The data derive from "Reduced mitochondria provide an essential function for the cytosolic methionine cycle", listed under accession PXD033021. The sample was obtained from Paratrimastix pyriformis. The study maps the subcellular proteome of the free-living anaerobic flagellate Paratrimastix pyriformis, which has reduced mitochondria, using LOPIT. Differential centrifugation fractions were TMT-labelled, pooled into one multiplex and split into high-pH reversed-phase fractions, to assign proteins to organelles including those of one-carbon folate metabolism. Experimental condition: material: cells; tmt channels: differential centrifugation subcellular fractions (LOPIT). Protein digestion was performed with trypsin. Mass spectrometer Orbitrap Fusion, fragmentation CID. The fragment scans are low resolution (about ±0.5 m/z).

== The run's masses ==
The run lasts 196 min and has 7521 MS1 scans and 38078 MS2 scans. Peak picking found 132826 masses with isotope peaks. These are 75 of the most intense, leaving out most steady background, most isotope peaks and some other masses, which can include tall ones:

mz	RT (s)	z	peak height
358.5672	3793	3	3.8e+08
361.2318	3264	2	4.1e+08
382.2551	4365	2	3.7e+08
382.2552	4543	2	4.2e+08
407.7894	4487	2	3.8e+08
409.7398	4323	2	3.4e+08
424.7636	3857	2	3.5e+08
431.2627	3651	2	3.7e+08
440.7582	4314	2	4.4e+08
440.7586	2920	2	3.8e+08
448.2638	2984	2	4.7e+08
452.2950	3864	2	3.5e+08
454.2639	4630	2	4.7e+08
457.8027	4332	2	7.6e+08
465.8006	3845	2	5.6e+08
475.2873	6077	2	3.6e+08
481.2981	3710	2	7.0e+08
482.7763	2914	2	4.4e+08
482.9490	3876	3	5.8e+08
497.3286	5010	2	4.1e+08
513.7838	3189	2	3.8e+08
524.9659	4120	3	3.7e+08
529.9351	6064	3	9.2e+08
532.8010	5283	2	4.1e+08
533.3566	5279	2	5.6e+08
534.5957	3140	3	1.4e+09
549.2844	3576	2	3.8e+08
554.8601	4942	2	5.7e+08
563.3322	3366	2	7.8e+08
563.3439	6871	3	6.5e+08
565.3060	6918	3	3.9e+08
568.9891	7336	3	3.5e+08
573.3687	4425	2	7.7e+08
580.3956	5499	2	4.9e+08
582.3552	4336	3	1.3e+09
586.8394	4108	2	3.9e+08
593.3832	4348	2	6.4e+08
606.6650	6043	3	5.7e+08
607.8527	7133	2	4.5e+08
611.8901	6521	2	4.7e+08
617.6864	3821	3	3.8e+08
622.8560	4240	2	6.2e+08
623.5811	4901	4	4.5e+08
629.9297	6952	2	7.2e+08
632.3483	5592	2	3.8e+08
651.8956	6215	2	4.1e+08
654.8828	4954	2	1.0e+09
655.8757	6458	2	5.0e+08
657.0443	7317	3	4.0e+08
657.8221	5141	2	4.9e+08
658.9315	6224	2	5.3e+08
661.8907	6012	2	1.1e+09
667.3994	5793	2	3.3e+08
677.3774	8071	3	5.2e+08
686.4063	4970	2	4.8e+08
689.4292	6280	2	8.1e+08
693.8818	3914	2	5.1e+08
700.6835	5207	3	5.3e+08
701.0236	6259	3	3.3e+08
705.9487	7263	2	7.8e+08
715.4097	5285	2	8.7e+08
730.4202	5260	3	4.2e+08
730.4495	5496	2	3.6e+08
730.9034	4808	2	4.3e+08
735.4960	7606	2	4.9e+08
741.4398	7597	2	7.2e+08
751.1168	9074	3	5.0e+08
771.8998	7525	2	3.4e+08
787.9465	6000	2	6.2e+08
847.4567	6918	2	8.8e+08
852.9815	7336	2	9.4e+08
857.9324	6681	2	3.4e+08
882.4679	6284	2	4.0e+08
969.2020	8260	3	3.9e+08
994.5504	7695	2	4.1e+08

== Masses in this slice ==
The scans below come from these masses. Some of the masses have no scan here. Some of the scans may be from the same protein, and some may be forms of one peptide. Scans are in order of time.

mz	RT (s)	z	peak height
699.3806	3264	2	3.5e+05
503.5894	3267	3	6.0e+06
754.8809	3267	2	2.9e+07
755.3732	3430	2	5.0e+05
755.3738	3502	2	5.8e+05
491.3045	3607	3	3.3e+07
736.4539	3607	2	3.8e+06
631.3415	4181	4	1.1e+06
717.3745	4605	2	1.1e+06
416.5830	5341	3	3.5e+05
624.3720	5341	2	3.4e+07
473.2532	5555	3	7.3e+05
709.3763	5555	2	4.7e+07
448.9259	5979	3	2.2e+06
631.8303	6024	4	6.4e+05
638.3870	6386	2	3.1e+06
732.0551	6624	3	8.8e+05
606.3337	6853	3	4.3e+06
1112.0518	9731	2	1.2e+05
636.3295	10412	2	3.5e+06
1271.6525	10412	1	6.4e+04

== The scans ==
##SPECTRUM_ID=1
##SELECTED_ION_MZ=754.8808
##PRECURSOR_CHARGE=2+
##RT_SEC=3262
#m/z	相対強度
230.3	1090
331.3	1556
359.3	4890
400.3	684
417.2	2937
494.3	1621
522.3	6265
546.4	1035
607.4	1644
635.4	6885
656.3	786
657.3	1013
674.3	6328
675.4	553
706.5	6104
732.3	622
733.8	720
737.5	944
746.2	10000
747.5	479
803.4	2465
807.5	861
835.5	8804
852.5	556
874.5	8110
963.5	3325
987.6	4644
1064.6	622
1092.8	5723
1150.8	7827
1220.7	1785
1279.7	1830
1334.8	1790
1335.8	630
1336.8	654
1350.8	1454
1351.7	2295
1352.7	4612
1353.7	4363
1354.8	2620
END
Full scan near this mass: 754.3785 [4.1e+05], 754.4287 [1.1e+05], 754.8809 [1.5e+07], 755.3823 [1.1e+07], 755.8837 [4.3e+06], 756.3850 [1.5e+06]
Match: (+229.16)-EYIAEQEQNR, 99%
Source protein: Lactate dehydrogenase (PAPYR_7734, A0ABQ8UGB2)
Peak labels: [(331.3, "a1+"), (359.3, "b1+"), (400.3, "y3-NH3+"), (417.2, "y3+"), (494.3, "a2+ or y8++"), (522.3, "b2+"), (546.4, "y4+"), (607.4, "a3+"), (635.4, "b3+"), (656.3, "y5-H2O+"), (657.3, "y5-NH3+"), (674.3, "y5+"), (675.4, "y5+ isotope"), (706.5, "b4+"), (746.2, "precursor-H2O++"), (803.4, "y6+"), (807.5, "a5+"), (835.5, "b5+"), (874.5, "y7+"), (963.5, "b6+"), (987.6, "y8+"), (1064.6, "a7+"), (1092.8, "b7+"), (1150.8, "y9+"), (1220.7, "b8+"), (1334.8, "b9+"), (1335.8, "b9+ isotope")]

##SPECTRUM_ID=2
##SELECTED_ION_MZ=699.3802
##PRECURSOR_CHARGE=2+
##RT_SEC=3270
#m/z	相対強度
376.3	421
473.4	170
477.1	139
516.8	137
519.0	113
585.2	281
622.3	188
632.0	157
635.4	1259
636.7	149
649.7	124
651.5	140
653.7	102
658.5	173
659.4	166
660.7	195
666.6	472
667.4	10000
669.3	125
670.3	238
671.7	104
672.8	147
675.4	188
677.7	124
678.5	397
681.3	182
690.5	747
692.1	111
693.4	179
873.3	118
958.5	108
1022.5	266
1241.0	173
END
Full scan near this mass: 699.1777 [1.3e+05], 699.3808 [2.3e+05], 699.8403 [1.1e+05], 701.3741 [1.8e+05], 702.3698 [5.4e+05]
Match: (+229.16)-AM(+15.99)QM(+15.99)AIDK(+229.16), 90%
Source protein: Lactate dehydrogenase (PAPYR_7734, A0ABQ8UGB2)
Peak labels: [(376.3, "y1+"), (690.5, "precursor-H2O++"), (1022.5, "b7+")]

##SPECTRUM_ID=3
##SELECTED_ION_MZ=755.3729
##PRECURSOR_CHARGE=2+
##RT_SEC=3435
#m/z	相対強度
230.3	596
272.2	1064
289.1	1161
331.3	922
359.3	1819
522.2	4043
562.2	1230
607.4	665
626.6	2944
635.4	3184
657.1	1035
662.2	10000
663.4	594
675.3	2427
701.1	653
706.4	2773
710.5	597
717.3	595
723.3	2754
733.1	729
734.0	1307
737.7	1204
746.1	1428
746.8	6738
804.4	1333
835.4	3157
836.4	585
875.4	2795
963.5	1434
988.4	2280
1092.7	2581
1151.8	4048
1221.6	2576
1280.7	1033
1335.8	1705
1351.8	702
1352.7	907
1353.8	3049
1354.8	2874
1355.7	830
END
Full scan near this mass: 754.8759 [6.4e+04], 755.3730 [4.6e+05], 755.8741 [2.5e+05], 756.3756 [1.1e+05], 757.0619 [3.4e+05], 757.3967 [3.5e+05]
Against scan 1, this peptide measures about 0.98 Da heavier. The peaks in common include scan 1's b1+, b2+, b3+, b4+, b5+, b6+ and b7+.
Match: (+229.16)-EYIAEQEQ(+0.98)NR, 98%
Source protein: Lactate dehydrogenase (PAPYR_7734, A0ABQ8UGB2)
Peak labels: [(272.2, "y2-NH3+"), (289.1, "y2+"), (331.3, "a1+"), (359.3, "b1+"), (522.2, "b2+"), (607.4, "a3+"), (635.4, "b3+"), (675.3, "y5+"), (706.4, "b4+"), (746.8, "precursor-H2O++"), (804.4, "y6+"), (835.4, "b5+"), (836.4, "b5+ isotope"), (875.4, "y7+"), (963.5, "b6+"), (988.4, "y8+"), (1092.7, "b7+"), (1151.8, "y9+"), (1221.6, "b8+")]

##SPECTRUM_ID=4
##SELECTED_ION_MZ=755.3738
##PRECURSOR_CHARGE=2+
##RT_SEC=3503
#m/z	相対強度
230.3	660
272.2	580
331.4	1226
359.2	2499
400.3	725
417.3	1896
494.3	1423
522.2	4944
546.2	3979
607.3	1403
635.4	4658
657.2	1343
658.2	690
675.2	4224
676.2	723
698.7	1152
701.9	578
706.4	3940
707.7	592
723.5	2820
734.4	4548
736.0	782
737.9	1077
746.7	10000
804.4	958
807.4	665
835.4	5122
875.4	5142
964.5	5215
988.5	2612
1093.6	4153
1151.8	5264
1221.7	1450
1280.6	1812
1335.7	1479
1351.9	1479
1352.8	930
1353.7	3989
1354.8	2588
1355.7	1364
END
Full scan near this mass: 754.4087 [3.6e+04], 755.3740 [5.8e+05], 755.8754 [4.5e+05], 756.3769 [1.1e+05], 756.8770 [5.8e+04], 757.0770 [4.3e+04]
Same precursor as scan 3. A modification may sit on another residue here, which would move the fragments between the two sites. The peaks in common include scan 3's b4+, b5+, b8+, y5+, y6+, y7+, y8+ and y9+.
Match: (+229.16)-EYIAEQ(+0.98)EQNR, 99%
Source protein: Lactate dehydrogenase (PAPYR_7734, A0ABQ8UGB2)
Peak labels: [(272.2, "y2-NH3+"), (331.4, "a1+"), (359.2, "b1+"), (400.3, "y3-NH3+"), (417.3, "y3+"), (494.3, "a2+"), (522.2, "b2+"), (546.2, "y4+"), (607.3, "a3+"), (635.4, "b3+"), (657.2, "y5-H2O+"), (675.2, "y5+"), (676.2, "y5+ isotope"), (706.4, "b4+"), (746.7, "precursor-H2O++"), (804.4, "y6+"), (807.4, "a5+"), (835.4, "b5+"), (875.4, "y7+"), (964.5, "b6+"), (988.5, "y8+"), (1093.6, "b7+"), (1151.8, "y9+"), (1221.7, "b8+"), (1335.7, "b9+")]

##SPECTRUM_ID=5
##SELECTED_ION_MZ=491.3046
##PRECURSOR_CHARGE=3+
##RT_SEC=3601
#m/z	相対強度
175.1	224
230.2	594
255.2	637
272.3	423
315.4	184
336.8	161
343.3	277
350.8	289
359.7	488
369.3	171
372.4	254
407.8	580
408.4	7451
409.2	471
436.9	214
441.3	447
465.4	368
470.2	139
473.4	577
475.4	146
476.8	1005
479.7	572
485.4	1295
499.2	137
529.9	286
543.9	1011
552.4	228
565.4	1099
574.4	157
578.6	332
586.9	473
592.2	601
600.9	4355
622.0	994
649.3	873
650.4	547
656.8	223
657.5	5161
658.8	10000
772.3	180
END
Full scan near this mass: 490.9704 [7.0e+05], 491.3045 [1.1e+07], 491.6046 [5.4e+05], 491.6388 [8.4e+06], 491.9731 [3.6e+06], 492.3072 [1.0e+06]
Match: (+229.16)-IK(+229.16)DGTLNPR, 99%
Source protein: Lactate dehydrogenase (PAPYR_7734, A0ABQ8UGB2)
Peak labels: [(175.1, "y1+"), (255.2, "y2-NH3+"), (272.3, "y2+"), (343.3, "b1+"), (350.8, "b2++"), (408.4, "b3++"), (436.9, "b4++"), (485.4, "precursor-H2O+++"), (499.2, "y4+"), (543.9, "b6++"), (565.4, "y8++"), (600.9, "b7++"), (649.3, "b8++"), (657.5, "y6+"), (772.3, "y7+")]

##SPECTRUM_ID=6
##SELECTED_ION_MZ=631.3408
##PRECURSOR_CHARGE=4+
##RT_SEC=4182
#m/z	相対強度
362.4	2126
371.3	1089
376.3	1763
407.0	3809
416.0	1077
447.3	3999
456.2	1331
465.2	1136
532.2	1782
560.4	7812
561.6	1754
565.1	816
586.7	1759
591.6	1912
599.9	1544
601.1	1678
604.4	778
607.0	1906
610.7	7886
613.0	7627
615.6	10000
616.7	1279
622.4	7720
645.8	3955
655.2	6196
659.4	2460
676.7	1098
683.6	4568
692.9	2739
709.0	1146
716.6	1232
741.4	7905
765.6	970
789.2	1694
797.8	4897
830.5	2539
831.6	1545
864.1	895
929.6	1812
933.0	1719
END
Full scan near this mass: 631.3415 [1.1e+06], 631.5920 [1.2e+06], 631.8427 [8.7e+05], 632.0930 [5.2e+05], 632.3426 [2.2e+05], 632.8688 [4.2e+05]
Match: (+229.16)-ETPTTAVIDGHNGM(+15.99)GHVIAK(+229.16), 99%
Source protein: Lactate dehydrogenase (PAPYR_7734, A0ABQ8UGB2)
Peak labels: [(376.3, "y1+"), (447.3, "y2+"), (532.2, "y13+++"), (560.4, "y3+"), (561.6, "y3+ isotope"), (622.4, "y16+++ or b16+++"), (655.2, "y10++ or b17+++"), (659.4, "y4+"), (676.7, "b11++"), (683.6, "y11++"), (741.4, "y12++ or b5-H2O+"), (797.8, "y13++"), (830.5, "b6+"), (831.6, "b6+ isotope"), (864.1, "b15++"), (929.6, "b7+")]

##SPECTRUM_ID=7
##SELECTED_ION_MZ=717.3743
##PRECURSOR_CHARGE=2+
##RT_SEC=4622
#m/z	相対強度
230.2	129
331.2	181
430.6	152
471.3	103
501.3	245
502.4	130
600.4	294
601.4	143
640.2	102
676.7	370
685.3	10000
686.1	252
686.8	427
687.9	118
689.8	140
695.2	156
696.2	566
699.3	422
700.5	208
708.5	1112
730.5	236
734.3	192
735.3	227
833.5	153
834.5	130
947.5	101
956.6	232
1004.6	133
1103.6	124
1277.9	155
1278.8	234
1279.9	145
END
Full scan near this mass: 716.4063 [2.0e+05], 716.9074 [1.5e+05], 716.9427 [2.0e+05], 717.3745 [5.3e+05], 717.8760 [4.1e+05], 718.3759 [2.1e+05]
Match: (+229.16)-TM(+15.99)PEGWVVNR, 90%
Source protein: Lactate dehydrogenase (PAPYR_7734, A0ABQ8UGB2)
Peak labels: [(708.5, "precursor-H2O++"), (730.5, "y6+"), (947.5, "b6+"), (956.6, "y8+")]

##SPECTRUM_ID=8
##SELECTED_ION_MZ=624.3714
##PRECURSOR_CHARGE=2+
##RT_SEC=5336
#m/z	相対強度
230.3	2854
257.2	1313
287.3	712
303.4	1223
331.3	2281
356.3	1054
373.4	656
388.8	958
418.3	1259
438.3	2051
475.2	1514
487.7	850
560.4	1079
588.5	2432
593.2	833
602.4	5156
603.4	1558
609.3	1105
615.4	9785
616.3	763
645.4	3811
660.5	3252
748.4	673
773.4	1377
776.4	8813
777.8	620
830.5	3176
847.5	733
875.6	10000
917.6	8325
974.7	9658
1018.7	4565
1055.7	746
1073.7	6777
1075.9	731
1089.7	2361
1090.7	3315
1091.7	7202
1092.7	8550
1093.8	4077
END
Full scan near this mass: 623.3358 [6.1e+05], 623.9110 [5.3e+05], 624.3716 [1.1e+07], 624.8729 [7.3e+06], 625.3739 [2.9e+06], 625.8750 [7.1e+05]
Match: (+229.16)-TSGLGMVVVR, 99%
Source protein: Lactate dehydrogenase (PAPYR_7734, A0ABQ8UGB2)
Peak labels: [(257.2, "y2-NH3+"), (303.4, "a1+"), (331.3, "b1+"), (356.3, "y3-NH3+"), (373.4, "y3+"), (418.3, "b2+"), (475.2, "b3+"), (560.4, "a4+"), (588.5, "b4+"), (615.4, "precursor-H2O++"), (645.4, "b5+"), (660.5, "y6+"), (748.4, "a6+"), (773.4, "y7+"), (776.4, "b6+"), (830.5, "y8+"), (847.5, "a7+"), (875.6, "b7+"), (917.6, "y9+"), (974.7, "b8+"), (1055.7, "b9-H2O+"), (1073.7, "b9+")]

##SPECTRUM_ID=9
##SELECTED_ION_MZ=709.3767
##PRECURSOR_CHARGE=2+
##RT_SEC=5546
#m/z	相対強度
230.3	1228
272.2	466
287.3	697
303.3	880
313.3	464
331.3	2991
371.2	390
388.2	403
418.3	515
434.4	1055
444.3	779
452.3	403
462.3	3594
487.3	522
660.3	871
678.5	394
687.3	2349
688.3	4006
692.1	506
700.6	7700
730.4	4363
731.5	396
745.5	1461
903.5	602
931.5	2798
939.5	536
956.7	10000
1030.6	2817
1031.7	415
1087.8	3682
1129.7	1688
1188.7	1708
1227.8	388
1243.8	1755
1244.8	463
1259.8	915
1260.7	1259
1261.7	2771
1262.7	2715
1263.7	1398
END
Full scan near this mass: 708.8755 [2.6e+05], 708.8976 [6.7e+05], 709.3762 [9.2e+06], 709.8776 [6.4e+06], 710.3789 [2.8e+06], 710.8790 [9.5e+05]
Compared with scan 7, this peptide measures about 16.00 Da lighter. The peaks in common include that scan's y6+ and y8+. Shifted by that mass: scan 7's b6+ to 931.5.
Match: (+229.16)-TMPEGWVVNR, 99%
Source protein: Lactate dehydrogenase (PAPYR_7734, A0ABQ8UGB2)
Peak labels: [(272.2, "y2-NH3+"), (303.3, "a1+"), (331.3, "b1+"), (371.2, "y3-NH3+"), (388.2, "y3+"), (434.4, "a2+"), (444.3, "b2-H2O+"), (462.3, "b2+"), (487.3, "y4+"), (660.3, "a4+"), (688.3, "b4+"), (700.6, "precursor-H2O++"), (730.4, "y6+"), (731.5, "y6+ isotope"), (745.5, "b5+"), (903.5, "a6+"), (931.5, "b6+"), (939.5, "y8-NH3+"), (956.7, "y8+"), (1030.6, "b7+"), (1031.7, "b7+ isotope"), (1087.8, "y9+"), (1129.7, "b8+"), (1243.8, "b9+"), (1244.8, "b9+ isotope")]

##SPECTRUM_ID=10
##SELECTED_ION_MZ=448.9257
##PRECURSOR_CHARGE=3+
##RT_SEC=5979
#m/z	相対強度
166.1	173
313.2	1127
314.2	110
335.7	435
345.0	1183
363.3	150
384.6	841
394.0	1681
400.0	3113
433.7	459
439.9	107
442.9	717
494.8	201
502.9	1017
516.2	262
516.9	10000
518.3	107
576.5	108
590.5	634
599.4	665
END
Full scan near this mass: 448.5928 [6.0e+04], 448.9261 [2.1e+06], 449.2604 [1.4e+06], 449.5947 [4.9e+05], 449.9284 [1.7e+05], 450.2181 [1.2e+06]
Match: (+229.16)-RPIELGHFF, 60%
Source protein: Lactate dehydrogenase (PAPYR_7734, A0ABQ8UGB2), if the peptide is right
Peak labels: [(313.2, "y2+"), (345.0, "b7+++"), (394.0, "b8+++"), (442.9, "precursor-H2O+++"), (516.9, "b7++"), (590.5, "b8++")]

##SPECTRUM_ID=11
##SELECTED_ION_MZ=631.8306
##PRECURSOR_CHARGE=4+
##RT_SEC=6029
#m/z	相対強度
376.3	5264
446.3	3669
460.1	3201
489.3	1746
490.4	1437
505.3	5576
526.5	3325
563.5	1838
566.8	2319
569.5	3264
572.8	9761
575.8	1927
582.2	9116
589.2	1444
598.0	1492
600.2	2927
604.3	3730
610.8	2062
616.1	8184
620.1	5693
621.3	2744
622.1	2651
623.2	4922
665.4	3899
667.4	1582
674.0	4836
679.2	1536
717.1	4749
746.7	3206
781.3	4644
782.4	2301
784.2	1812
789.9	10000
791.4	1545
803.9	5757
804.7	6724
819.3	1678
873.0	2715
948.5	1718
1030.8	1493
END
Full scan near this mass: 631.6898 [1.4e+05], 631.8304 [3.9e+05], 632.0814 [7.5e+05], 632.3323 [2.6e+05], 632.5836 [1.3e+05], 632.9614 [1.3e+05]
Match: (+229.16)-MEVTEEWK(+229.16)DHFEEK(+229.16), 90%
Source protein: Uncharacterized protein (PAPYR_4411, A0ABQ8UNR3)
Peak labels: [(376.3, "y1+"), (505.3, "y2+"), (526.5, "y8+++"), (569.5, "y9+++"), (582.2, "b10+++"), (589.2, "b3+"), (679.2, "y12+++"), (717.1, "b13+++"), (746.7, "b8++"), (781.3, "y4+"), (782.4, "y4+ isotope"), (791.4, "a5+"), (803.9, "b9++"), (819.3, "b5+"), (948.5, "b6+")]

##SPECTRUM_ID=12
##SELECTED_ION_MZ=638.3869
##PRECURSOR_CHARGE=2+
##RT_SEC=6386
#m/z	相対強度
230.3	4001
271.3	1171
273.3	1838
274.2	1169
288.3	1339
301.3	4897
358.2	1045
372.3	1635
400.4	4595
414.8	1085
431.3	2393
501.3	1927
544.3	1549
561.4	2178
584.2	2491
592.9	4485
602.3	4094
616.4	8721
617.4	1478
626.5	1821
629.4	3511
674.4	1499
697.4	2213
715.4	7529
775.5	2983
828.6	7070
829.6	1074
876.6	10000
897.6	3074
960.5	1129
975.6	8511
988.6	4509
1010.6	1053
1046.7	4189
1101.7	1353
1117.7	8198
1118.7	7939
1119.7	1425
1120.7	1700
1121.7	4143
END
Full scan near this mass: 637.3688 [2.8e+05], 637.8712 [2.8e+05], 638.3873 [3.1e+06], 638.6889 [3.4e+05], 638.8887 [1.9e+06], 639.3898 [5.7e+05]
Match: (+229.16)-AVTTILC(+57.02)IR, 99%
Source protein: Trehalose-phosphatase TPS2 (PAPYR_8260, A0ABQ8UB41)
Peak labels: [(271.3, "y2-NH3+"), (273.3, "a1+"), (288.3, "y2+"), (301.3, "b1+"), (372.3, "a2+"), (400.4, "b2+"), (431.3, "y3-NH3+"), (501.3, "b3+"), (544.3, "y4-NH3+"), (561.4, "y4+"), (602.3, "b4+"), (629.4, "precursor-H2O++"), (674.4, "y5+"), (697.4, "b5-H2O+"), (715.4, "b5+"), (775.5, "y6+"), (828.6, "b6+"), (829.6, "b6+ isotope"), (876.6, "y7+"), (975.6, "y8+"), (988.6, "b7+"), (1101.7, "b8+")]

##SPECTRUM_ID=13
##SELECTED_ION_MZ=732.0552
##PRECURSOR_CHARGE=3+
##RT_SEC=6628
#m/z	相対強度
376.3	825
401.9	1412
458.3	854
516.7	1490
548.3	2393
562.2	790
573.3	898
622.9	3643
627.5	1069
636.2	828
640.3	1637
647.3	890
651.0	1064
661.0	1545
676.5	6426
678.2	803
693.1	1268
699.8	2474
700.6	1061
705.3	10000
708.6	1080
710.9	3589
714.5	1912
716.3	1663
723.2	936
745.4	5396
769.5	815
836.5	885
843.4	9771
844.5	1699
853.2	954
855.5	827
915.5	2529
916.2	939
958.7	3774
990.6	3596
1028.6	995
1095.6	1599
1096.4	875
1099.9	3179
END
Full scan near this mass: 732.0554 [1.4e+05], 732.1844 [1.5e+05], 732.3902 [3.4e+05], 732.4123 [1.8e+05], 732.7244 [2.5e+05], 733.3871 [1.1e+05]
Match: (+229.16)-SIC(+57.02)DPILAHDPSGLLNSR, 90%
Source protein: Uncharacterized protein (PAPYR_4411, A0ABQ8UNR3)
Peak labels: [(376.3, "y3+"), (548.3, "y10++"), (562.2, "a3+"), (640.3, "y12++"), (676.5, "b10++"), (705.3, "b4+"), (745.4, "y14++"), (843.4, "y8+"), (844.5, "y8+ isotope"), (915.5, "b6+"), (1028.6, "b7+"), (1095.6, "y10+"), (1096.4, "y10+ isotope")]

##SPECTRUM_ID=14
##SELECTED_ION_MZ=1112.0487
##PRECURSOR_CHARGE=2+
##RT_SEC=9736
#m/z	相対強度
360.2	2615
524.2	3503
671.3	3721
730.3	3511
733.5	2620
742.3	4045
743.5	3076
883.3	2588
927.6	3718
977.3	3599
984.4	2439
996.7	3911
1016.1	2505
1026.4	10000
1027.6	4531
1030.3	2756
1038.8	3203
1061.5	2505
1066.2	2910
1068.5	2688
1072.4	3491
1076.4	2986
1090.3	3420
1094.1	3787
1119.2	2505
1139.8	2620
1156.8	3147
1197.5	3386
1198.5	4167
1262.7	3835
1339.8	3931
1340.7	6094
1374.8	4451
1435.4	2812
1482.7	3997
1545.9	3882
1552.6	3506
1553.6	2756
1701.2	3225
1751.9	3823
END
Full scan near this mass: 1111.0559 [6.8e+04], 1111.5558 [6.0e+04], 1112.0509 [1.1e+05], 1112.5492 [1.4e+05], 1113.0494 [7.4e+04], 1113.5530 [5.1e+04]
Match: (+229.16)-FFFAANVEAFC(+57.02)PAEAFR, 80%
Source protein: Lactate dehydrogenase (PAPYR_7734, A0ABQ8UGB2), if the peptide is right
Peak labels: [(524.2, "b2+"), (671.3, "b3+"), (742.3, "b4+"), (927.6, "b6+"), (1026.4, "b7+"), (1068.5, "y9+"), (1197.5, "y10+"), (1552.6, "y14+"), (1553.6, "y14+ isotope")]

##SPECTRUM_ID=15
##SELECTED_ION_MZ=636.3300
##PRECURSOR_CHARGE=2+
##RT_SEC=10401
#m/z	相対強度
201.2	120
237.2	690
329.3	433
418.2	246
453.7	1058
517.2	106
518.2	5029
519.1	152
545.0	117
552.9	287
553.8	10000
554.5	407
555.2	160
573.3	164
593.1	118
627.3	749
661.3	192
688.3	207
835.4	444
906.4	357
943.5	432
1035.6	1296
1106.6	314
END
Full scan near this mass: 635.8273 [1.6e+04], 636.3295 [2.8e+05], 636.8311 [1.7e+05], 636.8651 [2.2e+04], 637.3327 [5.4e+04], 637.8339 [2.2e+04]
Match: (+229.16)-VPFDFAEAF, 99%
Source protein: Lactate dehydrogenase (PAPYR_7734, A0ABQ8UGB2)
Peak labels: [(237.2, "y2+"), (329.3, "b1+"), (573.3, "b3+"), (627.3, "precursor-H2O++"), (688.3, "b4+"), (835.4, "b5+"), (906.4, "b6+"), (943.5, "y8+"), (1035.6, "b7+"), (1106.6, "b8+")]

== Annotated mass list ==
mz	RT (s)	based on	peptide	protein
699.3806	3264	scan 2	(+229.16)-AM(+15.99)QM(+15.99)AIDK(+229.16)	Lactate dehydrogenase (A0ABQ8UGB2)
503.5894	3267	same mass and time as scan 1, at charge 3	(+229.16)-EYIAEQEQNR	Lactate dehydrogenase (A0ABQ8UGB2)
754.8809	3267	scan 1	(+229.16)-EYIAEQEQNR	Lactate dehydrogenase (A0ABQ8UGB2)
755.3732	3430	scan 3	(+229.16)-EYIAEQEQ(+0.98)NR	Lactate dehydrogenase (A0ABQ8UGB2)
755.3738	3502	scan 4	(+229.16)-EYIAEQ(+0.98)EQNR	Lactate dehydrogenase (A0ABQ8UGB2)
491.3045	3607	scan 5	(+229.16)-IK(+229.16)DGTLNPR	Lactate dehydrogenase (A0ABQ8UGB2)
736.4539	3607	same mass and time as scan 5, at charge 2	(+229.16)-IK(+229.16)DGTLNPR	Lactate dehydrogenase (A0ABQ8UGB2)
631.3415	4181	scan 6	(+229.16)-ETPTTAVIDGHNGM(+15.99)GHVIAK(+229.16)	Lactate dehydrogenase (A0ABQ8UGB2)
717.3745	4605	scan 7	(+229.16)-TM(+15.99)PEGWVVNR	Lactate dehydrogenase (A0ABQ8UGB2)
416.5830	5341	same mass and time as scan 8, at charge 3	(+229.16)-TSGLGMVVVR	Lactate dehydrogenase (A0ABQ8UGB2)
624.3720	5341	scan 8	(+229.16)-TSGLGMVVVR	Lactate dehydrogenase (A0ABQ8UGB2)
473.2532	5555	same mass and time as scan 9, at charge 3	(+229.16)-TMPEGWVVNR	Lactate dehydrogenase (A0ABQ8UGB2)
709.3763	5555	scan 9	(+229.16)-TMPEGWVVNR	Lactate dehydrogenase (A0ABQ8UGB2)
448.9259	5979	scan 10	(+229.16)-RPIELGHFF (uncertain)	Lactate dehydrogenase (A0ABQ8UGB2), if the peptide is right
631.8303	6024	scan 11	(+229.16)-MEVTEEWK(+229.16)DHFEEK(+229.16)	Uncharacterized protein (A0ABQ8UNR3)
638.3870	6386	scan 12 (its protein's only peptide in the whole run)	(+229.16)-AVTTILC(+57.02)IR	Trehalose-phosphatase TPS2 (A0ABQ8UB41) (rests on one peptide)
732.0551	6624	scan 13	(+229.16)-SIC(+57.02)DPILAHDPSGLLNSR	Uncharacterized protein (A0ABQ8UNR3)
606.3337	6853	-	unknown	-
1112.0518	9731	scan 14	(+229.16)-FFFAANVEAFC(+57.02)PAEAFR (uncertain)	Lactate dehydrogenase (A0ABQ8UGB2), if the peptide is right
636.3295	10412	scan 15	(+229.16)-VPFDFAEAF	Lactate dehydrogenase (A0ABQ8UGB2)
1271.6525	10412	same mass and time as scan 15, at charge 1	(+229.16)-VPFDFAEAF	Lactate dehydrogenase (A0ABQ8UGB2)

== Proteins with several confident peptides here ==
- Scans 1, 2, 3, 4, 5, 6, 7, 8, 9 and 15: 7 peptides of Lactate dehydrogenase (PAPYR_7734, A0ABQ8UGB2). These scans cover residues 94-102, 148-156, 164-183, 185-192, 195-204, 286-295 and 417-426 of its 1689 residues. Scans 10 and 14 may belong here too.
- Scans 11 and 13: 2 peptides of Uncharacterized protein (PAPYR_4411, A0ABQ8UNR3). These scans cover residues 53-70 and 92-105 of its 148 residues.